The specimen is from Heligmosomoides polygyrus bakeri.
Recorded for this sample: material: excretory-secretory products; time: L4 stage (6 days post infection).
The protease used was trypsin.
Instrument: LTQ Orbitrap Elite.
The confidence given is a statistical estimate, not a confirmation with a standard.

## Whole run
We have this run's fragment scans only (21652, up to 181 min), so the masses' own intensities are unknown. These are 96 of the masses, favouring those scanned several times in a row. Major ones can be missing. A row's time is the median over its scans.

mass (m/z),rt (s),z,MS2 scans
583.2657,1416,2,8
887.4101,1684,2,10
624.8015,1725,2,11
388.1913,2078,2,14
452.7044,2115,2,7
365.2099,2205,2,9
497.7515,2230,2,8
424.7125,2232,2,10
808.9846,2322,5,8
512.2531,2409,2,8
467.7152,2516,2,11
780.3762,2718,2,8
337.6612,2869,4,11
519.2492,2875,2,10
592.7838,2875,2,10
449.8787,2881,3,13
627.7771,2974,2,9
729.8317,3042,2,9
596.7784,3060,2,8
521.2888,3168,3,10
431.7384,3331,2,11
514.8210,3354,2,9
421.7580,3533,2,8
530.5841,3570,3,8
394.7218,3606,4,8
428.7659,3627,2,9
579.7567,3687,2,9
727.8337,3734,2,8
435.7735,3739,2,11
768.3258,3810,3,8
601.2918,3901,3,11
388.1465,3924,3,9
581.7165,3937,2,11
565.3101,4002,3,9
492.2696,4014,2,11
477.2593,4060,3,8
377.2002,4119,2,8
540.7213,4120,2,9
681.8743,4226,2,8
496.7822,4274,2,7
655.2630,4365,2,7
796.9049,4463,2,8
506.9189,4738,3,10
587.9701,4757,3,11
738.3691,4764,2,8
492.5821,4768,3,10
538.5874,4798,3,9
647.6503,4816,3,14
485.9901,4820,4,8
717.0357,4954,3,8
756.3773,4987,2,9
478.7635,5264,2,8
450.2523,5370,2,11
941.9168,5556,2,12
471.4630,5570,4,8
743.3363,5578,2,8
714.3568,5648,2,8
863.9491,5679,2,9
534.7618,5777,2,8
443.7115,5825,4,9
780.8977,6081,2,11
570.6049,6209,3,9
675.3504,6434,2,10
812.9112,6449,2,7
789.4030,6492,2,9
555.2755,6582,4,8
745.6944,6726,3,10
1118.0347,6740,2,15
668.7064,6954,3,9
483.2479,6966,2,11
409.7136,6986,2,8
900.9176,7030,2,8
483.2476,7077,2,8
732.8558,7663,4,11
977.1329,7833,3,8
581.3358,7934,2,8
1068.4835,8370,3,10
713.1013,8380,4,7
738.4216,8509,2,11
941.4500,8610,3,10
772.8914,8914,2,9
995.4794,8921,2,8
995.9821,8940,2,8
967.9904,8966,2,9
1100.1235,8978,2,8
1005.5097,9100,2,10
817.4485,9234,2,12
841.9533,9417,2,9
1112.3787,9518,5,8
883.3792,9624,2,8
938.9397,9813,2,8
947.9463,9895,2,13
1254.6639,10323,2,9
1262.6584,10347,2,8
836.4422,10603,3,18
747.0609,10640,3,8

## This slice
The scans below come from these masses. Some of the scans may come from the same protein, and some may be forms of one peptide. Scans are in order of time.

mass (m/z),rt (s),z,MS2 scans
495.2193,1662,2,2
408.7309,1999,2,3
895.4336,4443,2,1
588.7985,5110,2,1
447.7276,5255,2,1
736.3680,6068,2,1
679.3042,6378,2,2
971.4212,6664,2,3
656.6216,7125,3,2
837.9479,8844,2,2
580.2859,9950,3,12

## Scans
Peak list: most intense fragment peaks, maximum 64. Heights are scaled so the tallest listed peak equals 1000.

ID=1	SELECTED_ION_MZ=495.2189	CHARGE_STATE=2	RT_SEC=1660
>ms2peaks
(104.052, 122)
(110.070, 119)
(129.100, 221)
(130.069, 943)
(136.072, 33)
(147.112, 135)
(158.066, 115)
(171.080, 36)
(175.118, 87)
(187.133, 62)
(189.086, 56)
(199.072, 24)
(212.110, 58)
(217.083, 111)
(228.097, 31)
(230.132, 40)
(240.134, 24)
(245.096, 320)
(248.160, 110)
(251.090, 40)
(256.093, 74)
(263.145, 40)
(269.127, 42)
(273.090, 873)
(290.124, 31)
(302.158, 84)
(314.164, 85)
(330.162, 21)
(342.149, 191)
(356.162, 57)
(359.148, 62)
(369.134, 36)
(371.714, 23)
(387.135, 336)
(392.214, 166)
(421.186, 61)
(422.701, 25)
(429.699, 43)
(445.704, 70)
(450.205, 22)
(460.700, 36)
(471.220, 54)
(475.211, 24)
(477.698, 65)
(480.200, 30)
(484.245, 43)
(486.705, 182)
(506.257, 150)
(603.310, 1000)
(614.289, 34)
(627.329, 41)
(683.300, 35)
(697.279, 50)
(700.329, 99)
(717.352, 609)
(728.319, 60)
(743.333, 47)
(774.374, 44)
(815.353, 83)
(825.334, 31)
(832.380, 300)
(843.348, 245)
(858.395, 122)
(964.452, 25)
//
Assigned peaks: 147.112 -> y1; 248.160 -> y2; 392.214 -> y4; 506.257 -> y5; 603.310 -> y6; 302.158 -> y6^2; 717.352 -> y7; 832.380 -> y8; 158.066 -> b1; 273.090 -> b2; 387.135 -> b3; 700.329 -> y7-NH3; 815.353 -> y8-NH3; 130.069 -> a1; 245.096 -> a2; 486.705 -> p-NH3^2; 189.086 -> internal ST; 104.052 -> immonium M
Peptide candidates:
1) [Delta:H(2)C(2)]-MDNPNGSTK - 0.85
Source protein: Sushi domain-containing protein (HPBE_LOCUS14078, A0A183FZB9)

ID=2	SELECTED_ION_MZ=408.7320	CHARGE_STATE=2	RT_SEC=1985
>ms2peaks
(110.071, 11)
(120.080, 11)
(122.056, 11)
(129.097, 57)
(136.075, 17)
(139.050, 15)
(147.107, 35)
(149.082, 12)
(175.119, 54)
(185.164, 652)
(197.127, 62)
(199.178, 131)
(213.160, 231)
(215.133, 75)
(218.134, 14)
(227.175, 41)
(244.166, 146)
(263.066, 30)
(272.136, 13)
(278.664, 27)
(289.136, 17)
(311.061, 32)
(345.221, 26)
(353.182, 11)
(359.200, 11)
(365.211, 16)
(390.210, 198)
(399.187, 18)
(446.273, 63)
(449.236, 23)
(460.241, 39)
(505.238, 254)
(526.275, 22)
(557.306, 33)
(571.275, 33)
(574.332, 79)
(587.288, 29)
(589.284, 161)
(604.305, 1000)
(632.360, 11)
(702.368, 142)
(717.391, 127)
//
Assigned peaks: 175.119 -> y1; 390.210 -> y3; 505.238 -> y4; 604.305 -> y5; 717.391 -> y6; 359.200 -> y6^2; 213.160 -> b2; 272.136 -> y2-NH3; 185.164 -> a2
Peptide candidates:
1) VIVDTNR - 0.90
Source protein: inorganic diphosphatase (A0A183FPE2)

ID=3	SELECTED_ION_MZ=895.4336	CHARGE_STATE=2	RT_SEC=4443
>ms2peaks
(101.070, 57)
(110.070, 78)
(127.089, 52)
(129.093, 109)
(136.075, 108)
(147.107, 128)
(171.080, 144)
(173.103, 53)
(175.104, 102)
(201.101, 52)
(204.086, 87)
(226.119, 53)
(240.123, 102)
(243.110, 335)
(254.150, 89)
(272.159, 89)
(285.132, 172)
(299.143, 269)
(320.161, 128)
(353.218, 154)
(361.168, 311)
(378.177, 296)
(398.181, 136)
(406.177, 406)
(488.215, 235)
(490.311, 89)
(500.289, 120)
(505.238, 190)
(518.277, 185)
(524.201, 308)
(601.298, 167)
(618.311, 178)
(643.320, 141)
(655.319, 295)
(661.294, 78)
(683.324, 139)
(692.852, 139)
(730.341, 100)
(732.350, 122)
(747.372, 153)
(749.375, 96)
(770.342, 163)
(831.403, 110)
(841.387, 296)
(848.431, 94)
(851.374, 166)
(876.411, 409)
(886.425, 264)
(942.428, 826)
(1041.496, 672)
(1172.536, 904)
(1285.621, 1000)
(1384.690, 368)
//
Assigned peaks: 655.319 -> y6; 770.342 -> y7; 841.387 -> y8; 942.428 -> y9; 1041.496 -> y10; 1172.536 -> y11; 1285.621 -> y12; 643.320 -> y12^2; 1384.690 -> y13; 692.852 -> y13^2; 243.110 -> b3; 406.177 -> b4; 505.238 -> b5; 749.375 -> b7; 848.431 -> b8; 488.215 -> b5-NH3; 601.298 -> b6-NH3; 732.350 -> b7-NH3; 831.403 -> b8-NH3; 378.177 -> a4; 886.425 -> p-H2O^2; 254.150 -> internal VTA-H2O; 272.159 -> internal VTA; 320.161 -> internal GYV; 110.070 -> immonium H; 136.075 -> immonium Y
Peptide candidates:
1) ANGYVLMVTADHGNAEK - 0.98
Source protein: phosphoglycerate mutase (2,3-diphosphoglycerate-independent) (HPBE_LOCUS16338, A0A183G4B0)

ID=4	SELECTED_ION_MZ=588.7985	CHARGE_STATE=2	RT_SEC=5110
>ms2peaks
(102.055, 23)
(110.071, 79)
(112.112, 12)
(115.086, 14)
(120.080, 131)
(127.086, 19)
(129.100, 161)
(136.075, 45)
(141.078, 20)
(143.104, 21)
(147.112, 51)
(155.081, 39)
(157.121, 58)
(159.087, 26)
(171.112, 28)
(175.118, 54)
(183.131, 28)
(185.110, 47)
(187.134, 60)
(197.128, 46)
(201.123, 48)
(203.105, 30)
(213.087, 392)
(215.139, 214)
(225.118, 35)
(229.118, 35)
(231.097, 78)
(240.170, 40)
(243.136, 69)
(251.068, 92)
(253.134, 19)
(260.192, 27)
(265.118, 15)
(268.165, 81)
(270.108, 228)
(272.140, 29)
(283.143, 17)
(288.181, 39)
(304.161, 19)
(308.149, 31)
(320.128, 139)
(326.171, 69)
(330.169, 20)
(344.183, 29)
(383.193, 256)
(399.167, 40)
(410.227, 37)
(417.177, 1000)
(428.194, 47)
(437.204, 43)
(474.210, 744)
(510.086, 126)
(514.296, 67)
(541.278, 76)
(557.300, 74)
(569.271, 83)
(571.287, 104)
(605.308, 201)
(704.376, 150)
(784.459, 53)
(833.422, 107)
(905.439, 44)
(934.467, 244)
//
Assigned peaks: 175.118 -> y1; 304.161 -> y2; 605.308 -> y5; 704.376 -> y6; 833.422 -> y7; 934.467 -> y8; 243.136 -> b2; 344.183 -> b3; 326.171 -> b3-H2O; 102.055 -> a1; 215.139 -> a2
Peptide candidates:
1) EITEVMGLER - 0.85
Source protein: phosphoglycerate mutase (2,3-diphosphoglycerate-independent) (HPBE_LOCUS16338, A0A183G4B0)

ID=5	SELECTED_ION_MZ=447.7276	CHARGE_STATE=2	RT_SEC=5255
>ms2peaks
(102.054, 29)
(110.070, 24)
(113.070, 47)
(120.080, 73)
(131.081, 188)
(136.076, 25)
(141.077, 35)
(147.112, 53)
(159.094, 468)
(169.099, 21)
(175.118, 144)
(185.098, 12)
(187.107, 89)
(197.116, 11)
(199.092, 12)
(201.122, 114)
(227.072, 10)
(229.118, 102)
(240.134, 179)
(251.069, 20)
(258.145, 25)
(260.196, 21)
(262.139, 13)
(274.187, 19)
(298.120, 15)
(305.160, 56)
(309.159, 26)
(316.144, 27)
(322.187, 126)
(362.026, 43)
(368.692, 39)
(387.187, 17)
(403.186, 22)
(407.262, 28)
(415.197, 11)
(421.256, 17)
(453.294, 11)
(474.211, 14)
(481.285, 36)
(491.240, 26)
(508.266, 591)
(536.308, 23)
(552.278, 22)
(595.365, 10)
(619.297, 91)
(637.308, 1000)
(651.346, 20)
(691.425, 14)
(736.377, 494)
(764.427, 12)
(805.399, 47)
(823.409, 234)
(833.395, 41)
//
Assigned peaks: 175.118 -> y1; 322.187 -> y2; 508.266 -> y3; 637.308 -> y4; 736.377 -> y5; 368.692 -> y5^2; 823.409 -> y6; 258.145 -> b3; 387.187 -> b4; 305.160 -> y2-NH3; 491.240 -> y3-NH3; 619.297 -> y4-H2O; 805.399 -> y6-H2O; 240.134 -> b3-H2O; 131.081 -> a2; 169.099 -> internal SV-H2O; 187.107 -> internal SV; 201.122 -> internal VE-CO; 229.118 -> internal VE; 415.197 -> internal VEW; 102.054 -> immonium E; 120.080 -> immonium F
Peptide candidates:
1) ASVEWFR - 0.99
Source protein: inorganic diphosphatase (A0A183FPE2)

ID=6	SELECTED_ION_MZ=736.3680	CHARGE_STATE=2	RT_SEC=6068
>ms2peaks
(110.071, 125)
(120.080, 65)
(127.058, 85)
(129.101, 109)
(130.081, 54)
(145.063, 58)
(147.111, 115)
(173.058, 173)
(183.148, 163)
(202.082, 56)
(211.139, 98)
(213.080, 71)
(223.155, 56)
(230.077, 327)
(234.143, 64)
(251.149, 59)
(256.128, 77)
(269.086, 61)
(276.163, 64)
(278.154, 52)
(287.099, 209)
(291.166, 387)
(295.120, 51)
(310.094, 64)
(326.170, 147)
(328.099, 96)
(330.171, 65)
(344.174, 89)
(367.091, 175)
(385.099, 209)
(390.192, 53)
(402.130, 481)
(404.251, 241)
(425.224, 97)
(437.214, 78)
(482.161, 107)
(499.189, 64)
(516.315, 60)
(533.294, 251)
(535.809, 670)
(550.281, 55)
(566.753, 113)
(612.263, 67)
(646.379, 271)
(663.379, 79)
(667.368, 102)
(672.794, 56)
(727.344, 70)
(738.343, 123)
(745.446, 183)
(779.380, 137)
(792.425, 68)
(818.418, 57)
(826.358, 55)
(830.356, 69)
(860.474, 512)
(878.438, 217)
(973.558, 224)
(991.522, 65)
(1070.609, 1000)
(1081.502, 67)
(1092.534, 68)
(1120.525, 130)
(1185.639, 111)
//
Assigned peaks: 147.111 -> y1; 234.143 -> y2; 291.166 -> y3; 404.251 -> y4; 533.294 -> y5; 646.379 -> y6; 745.446 -> y7; 860.474 -> y8; 973.558 -> y9; 1070.609 -> y10; 535.809 -> y10^2; 1185.639 -> y11; 173.058 -> b2; 287.099 -> b3; 402.130 -> b4; 612.263 -> b6; 826.358 -> b8; 129.101 -> y1-H2O; 269.086 -> b3-H2O; 385.099 -> b4-NH3; 145.063 -> a2; 202.082 -> internal DN-CO; 230.077 -> internal DN; 326.170 -> internal DPI; 667.368 -> internal PIDVIE
Peptide candidates:
1) GDNDPIDVIEIGSK - 0.99
Source protein: inorganic diphosphatase (A0A183FPE2)

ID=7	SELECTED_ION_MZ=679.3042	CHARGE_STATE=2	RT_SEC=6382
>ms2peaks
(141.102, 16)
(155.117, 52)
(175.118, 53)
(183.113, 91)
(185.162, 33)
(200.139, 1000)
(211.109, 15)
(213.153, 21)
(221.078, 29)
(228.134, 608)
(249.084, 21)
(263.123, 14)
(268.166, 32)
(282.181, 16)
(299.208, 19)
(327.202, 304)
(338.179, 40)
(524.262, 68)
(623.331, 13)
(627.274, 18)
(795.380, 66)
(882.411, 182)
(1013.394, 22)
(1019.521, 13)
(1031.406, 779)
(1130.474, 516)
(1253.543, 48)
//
Assigned peaks: 175.118 -> y1; 338.179 -> y2; 524.262 -> y3; 623.331 -> y4; 795.380 -> y6; 882.411 -> y7; 1031.406 -> y8; 1130.474 -> y9; 228.134 -> b2; 327.202 -> b3; 1013.394 -> y8-H2O; 211.109 -> b2-NH3; 200.139 -> a2; 299.208 -> a3
Peptide candidates:
1) NLVC[Methylthio]SDGVWYR - 0.99
Source protein: Sushi domain-containing protein (HPBE_LOCUS14078, A0A183FZB9)

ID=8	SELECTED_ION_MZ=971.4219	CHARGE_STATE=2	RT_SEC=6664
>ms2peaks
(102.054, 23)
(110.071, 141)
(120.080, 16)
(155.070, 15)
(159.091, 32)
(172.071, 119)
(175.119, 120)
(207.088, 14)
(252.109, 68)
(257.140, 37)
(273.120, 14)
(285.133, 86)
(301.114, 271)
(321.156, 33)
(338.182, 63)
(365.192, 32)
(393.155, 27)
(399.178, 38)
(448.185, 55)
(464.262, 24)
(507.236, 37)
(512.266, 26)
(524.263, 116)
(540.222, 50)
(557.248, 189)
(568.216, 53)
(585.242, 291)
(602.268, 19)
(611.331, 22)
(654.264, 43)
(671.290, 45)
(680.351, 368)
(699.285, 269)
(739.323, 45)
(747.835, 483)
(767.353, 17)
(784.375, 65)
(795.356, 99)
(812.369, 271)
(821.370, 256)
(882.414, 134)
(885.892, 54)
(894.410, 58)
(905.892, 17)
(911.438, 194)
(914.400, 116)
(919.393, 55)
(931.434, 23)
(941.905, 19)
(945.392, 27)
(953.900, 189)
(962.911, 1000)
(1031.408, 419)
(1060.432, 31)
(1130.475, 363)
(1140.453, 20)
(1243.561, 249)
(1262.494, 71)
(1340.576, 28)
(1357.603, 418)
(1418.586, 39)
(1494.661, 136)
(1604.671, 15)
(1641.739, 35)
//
Against scan 7, the neutral mass is about 584.24 Da heavier. Recurring here: scan 7's y1, y2, y3, y7, y8 and y9. Moved by the same mass: scan 7's b2 to 812.369 (b7 here), b3 to 911.438 (b8 here).
Assigned peaks: 175.119 -> y1; 338.182 -> y2; 524.263 -> y3; 680.351 -> y5; 882.414 -> y7; 1031.408 -> y8; 1130.475 -> y9; 1243.561 -> y10; 1357.603 -> y11; 1494.661 -> y12; 747.835 -> y12^2; 1641.739 -> y13; 821.370 -> y13^2; 885.892 -> y14^2; 914.400 -> y15^2; 172.071 -> b2; 301.114 -> b3; 448.185 -> b4; 585.242 -> b5; 699.285 -> b6; 812.369 -> b7; 911.438 -> b8; 1060.432 -> b9; 1262.494 -> b11; 1418.586 -> b13; 1604.671 -> b14; 321.156 -> y2-NH3; 507.236 -> y3-NH3; 1340.576 -> y11-NH3; 739.323 -> y12-NH3^2; 905.892 -> y15-NH3^2; 568.216 -> b5-NH3; 894.410 -> b8-NH3; 273.120 -> a3; 557.248 -> a5; 671.290 -> a6; 784.375 -> a7; 962.911 -> p-NH3^2; 252.109 -> internal HN; 257.140 -> internal FH-CO; 285.133 -> internal FH; 365.192 -> internal HNL; 399.178 -> internal FHN; 464.262 -> internal HNLV; 512.266 -> internal FHNL; 102.054 -> immonium E; 110.071 -> immonium H; 120.080 -> immonium F; 159.091 -> immonium W
Peptide candidates:
1) NGEFHNLVC[Methylthio]SDGVWYR - 0.99
Source protein: Sushi domain-containing protein (HPBE_LOCUS14078, A0A183FZB9)

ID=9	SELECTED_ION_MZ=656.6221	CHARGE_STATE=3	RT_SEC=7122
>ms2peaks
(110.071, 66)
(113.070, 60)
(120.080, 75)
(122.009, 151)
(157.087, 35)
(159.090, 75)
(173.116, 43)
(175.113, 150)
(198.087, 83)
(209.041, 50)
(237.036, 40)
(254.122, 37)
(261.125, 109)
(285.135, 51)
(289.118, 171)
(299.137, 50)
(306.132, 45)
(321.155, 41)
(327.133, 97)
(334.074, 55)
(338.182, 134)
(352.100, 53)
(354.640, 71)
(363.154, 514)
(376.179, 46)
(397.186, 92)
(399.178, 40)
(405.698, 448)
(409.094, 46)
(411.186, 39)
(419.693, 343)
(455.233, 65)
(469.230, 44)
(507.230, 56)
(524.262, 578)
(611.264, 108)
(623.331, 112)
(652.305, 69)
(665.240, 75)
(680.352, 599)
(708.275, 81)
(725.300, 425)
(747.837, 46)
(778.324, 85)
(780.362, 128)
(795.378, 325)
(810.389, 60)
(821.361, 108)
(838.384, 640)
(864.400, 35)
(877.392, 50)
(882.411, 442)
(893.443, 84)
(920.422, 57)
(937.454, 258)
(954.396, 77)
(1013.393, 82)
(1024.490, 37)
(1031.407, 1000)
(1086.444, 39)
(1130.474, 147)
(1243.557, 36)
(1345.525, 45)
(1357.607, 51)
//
Against scan 8, the neutral mass is about 26.02 Da heavier. Recurring here: scan 8's y5, y7, y8, y9, y10, y11, y12^2 and y13^2. Shifted by that mass: scan 8's b2 to 198.087, b3 to 327.133, b6 to 725.300, b7 to 838.384, b8 to 937.454.
Assigned peaks: 338.182 -> y2; 524.262 -> y3; 623.331 -> y4; 680.352 -> y5; 795.378 -> y6; 882.411 -> y7; 1031.407 -> y8; 1130.474 -> y9; 1243.557 -> y10; 1357.607 -> y11; 747.837 -> y12^2; 821.361 -> y13^2; 198.087 -> b2; 327.133 -> b3; 306.132 -> b5^2; 725.300 -> b6; 363.154 -> b6^2; 838.384 -> b7; 419.693 -> b7^2; 937.454 -> b8; 469.230 -> b8^2; 1086.444 -> b9; 1345.525 -> b12; 321.155 -> y2-NH3; 507.230 -> y3-NH3; 254.122 -> y3-NH3^2; 864.400 -> y7-H2O; 1013.393 -> y8-H2O; 708.275 -> b6-NH3; 354.640 -> b6-NH3^2; 411.186 -> b7-NH3^2; 920.422 -> b8-NH3; 113.070 -> a1; 299.137 -> a3; 810.389 -> a7; 209.041 -> internal C[Methylthio]S-CO; 237.036 -> internal C[Methylthio]S; 285.135 -> internal FH; 399.178 -> internal FHN; 110.071 -> immonium H; 120.080 -> immonium F; 159.090 -> immonium W
Peptide candidates:
1) [Delta:H(2)C(2)]-NGEFHNLVC[Methylthio]SDGVWYR - 0.70
Source protein: Sushi domain-containing protein (HPBE_LOCUS14078, A0A183FZB9), if the peptide is right

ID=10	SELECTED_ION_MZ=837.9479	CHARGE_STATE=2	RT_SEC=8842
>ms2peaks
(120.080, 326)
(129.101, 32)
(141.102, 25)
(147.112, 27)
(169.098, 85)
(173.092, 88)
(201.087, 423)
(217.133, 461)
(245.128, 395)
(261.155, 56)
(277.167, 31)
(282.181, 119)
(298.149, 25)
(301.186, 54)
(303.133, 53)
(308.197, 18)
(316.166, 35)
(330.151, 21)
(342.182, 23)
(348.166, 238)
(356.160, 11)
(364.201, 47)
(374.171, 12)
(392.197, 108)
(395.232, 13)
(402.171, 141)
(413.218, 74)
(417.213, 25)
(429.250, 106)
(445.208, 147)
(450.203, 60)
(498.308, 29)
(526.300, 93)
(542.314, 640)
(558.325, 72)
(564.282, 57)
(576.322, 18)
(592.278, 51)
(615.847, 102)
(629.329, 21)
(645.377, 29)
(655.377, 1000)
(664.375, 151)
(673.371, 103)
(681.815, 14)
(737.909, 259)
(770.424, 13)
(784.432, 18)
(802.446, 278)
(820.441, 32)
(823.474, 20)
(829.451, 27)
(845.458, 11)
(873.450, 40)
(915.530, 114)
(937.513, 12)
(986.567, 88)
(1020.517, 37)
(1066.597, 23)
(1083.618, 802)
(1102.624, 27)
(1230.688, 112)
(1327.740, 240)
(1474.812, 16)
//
Assigned peaks: 147.112 -> y1; 261.155 -> y2; 558.325 -> y5; 655.377 -> y6; 802.446 -> y7; 915.530 -> y8; 986.567 -> y9; 1083.618 -> y10; 542.314 -> y10^2; 1230.688 -> y11; 615.847 -> y11^2; 1327.740 -> y12; 664.375 -> y12^2; 1474.812 -> y13; 737.909 -> y13^2; 201.087 -> b2; 445.208 -> b4; 592.278 -> b5; 873.450 -> b8; 1020.517 -> b9; 129.101 -> y1-H2O; 784.432 -> y7-H2O; 1066.597 -> y10-NH3; 173.092 -> a2; 417.213 -> a4; 564.282 -> a5; 845.458 -> a8; 141.102 -> internal PA-CO; 169.098 -> internal PA; 217.133 -> internal FP-CO; 245.128 -> internal FP; 282.181 -> internal PAL; 308.197 -> internal PPL; 316.166 -> internal FPA; 342.182 -> internal PFP; 356.160 -> internal EFP-H2O; 374.171 -> internal EFP; 392.197 -> internal FPF; 395.232 -> internal PPLS; 413.218 -> internal PFPA; 429.250 -> internal FPAL; 526.300 -> internal PFPAL; 673.371 -> internal PFPALF; 120.080 -> immonium F
Peptide candidates:
1) AEFPFPALFPPLSNK - 0.99
Source protein: phosphoglycerate mutase (2,3-diphosphoglycerate-independent) (HPBE_LOCUS16338, A0A183G4B0)

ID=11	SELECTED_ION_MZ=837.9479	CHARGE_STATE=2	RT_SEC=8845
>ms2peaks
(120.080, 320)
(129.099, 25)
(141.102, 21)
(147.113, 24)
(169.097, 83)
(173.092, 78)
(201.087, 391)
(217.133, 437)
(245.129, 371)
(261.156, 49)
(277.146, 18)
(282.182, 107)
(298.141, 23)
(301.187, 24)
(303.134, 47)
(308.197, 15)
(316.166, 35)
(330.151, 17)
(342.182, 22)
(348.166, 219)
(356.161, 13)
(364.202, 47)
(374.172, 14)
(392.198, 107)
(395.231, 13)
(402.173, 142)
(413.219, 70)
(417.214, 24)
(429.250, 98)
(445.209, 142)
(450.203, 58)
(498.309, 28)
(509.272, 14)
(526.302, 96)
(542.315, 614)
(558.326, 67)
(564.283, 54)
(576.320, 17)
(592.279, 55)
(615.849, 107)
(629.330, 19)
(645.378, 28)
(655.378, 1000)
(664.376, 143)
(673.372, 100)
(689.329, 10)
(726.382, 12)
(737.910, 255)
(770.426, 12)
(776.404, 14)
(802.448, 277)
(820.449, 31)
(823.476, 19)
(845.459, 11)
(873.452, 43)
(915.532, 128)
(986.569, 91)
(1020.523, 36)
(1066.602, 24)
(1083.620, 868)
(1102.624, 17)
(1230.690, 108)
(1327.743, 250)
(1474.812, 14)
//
Same precursor as scan 10 and at about the same time. Shared peaks include scan 10's y10, y10^2, y11, y11^2, y12, y12^2, y13 and y13^2.
Assigned peaks: 147.113 -> y1; 261.156 -> y2; 558.326 -> y5; 655.378 -> y6; 802.448 -> y7; 915.532 -> y8; 986.569 -> y9; 1083.620 -> y10; 542.315 -> y10^2; 1230.690 -> y11; 615.849 -> y11^2; 1327.743 -> y12; 664.376 -> y12^2; 1474.812 -> y13; 737.910 -> y13^2; 201.087 -> b2; 445.209 -> b4; 592.279 -> b5; 689.329 -> b6; 873.452 -> b8; 1020.523 -> b9; 1066.602 -> y10-NH3; 173.092 -> a2; 417.214 -> a4; 564.283 -> a5; 845.459 -> a8; 141.102 -> internal PA-CO; 169.097 -> internal PA; 217.133 -> internal FP-CO; 245.129 -> internal FP; 282.182 -> internal PAL; 308.197 -> internal PPL; 316.166 -> internal FPA; 342.182 -> internal PFP; 356.161 -> internal EFP-H2O; 374.172 -> internal EFP; 392.198 -> internal FPF; 395.231 -> internal PPLS; 413.219 -> internal PFPA; 429.250 -> internal FPAL; 509.272 -> internal PPLSN; 526.302 -> internal PFPAL; 673.372 -> internal PFPALF; 120.080 -> immonium F
Peptide candidates:
1) AEFPFPALFPPLSNK - 0.99
Source protein: phosphoglycerate mutase (2,3-diphosphoglycerate-independent) (HPBE_LOCUS16338, A0A183G4B0)

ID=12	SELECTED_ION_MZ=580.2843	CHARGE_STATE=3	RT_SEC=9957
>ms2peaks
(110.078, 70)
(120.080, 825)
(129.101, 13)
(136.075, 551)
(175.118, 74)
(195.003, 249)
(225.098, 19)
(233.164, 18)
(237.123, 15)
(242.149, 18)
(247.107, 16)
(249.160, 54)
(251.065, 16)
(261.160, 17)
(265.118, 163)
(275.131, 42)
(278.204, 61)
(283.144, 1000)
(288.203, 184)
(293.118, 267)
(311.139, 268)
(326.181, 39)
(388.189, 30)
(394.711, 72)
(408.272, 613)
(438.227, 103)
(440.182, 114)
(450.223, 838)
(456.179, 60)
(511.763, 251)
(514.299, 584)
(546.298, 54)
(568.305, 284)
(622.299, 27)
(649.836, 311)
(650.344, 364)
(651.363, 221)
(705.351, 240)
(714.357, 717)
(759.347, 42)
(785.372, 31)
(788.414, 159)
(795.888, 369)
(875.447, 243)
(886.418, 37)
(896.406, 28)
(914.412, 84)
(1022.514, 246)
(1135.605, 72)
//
Assigned peaks: none
Peptide candidates: none found
Seems to contain ions of: FYEYLFSHHPELR [z=3] - 175.118 -> y1; 288.203 -> y2; 311.139 -> b2; 440.182 -> b3; 514.299 -> y4; 788.414 -> y6; 875.447 -> y7; 1022.514 -> y8; 1135.605 -> y9

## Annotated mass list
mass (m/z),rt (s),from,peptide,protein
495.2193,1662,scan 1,[Delta:H(2)C(2)]-MDNPNGSTK,Sushi domain-containing protein (A0A183FZB9)
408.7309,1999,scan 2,VIVDTNR,inorganic diphosphatase (A0A183FPE2)
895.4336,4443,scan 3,ANGYVLMVTADHGNAEK,"phosphoglycerate mutase (2,3-diphosphoglycerate-independent) (A0A183G4B0)"
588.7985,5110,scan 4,EITEVMGLER,"phosphoglycerate mutase (2,3-diphosphoglycerate-independent) (A0A183G4B0)"
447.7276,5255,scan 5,ASVEWFR,inorganic diphosphatase (A0A183FPE2)
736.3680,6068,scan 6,GDNDPIDVIEIGSK,inorganic diphosphatase (A0A183FPE2)
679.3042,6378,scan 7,NLVC[Methylthio]SDGVWYR,Sushi domain-containing protein (A0A183FZB9)
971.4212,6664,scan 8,NGEFHNLVC[Methylthio]SDGVWYR,Sushi domain-containing protein (A0A183FZB9)
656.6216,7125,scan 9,[Delta:H(2)C(2)]-NGEFHNLVC[Methylthio]SDGVWYR (uncertain),"Sushi domain-containing protein (A0A183FZB9), if the peptide is right"
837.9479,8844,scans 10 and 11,AEFPFPALFPPLSNK,"phosphoglycerate mutase (2,3-diphosphoglycerate-independent) (A0A183G4B0)"
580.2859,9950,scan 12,unassigned,-

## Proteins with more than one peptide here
- Scans 1, 7 and 8: 3 peptides of Sushi domain-containing protein (HPBE_LOCUS14078, A0A183FZB9). These scans cover residues 62-86 of its 91 residues. Scan 9 may belong here too.
- Scans 2, 5 and 6: 3 peptides of inorganic diphosphatase (A0A183FPE2). These scans cover residues 81-94, 151-157 and 185-191 of its 206 residues.
- Scans 3, 4, 10 and 11: 3 peptides of phosphoglycerate mutase (2,3-diphosphoglycerate-independent) (HPBE_LOCUS16338, A0A183G4B0). These scans cover residues 99-108, 132-146 and 266-282 of its 348 residues.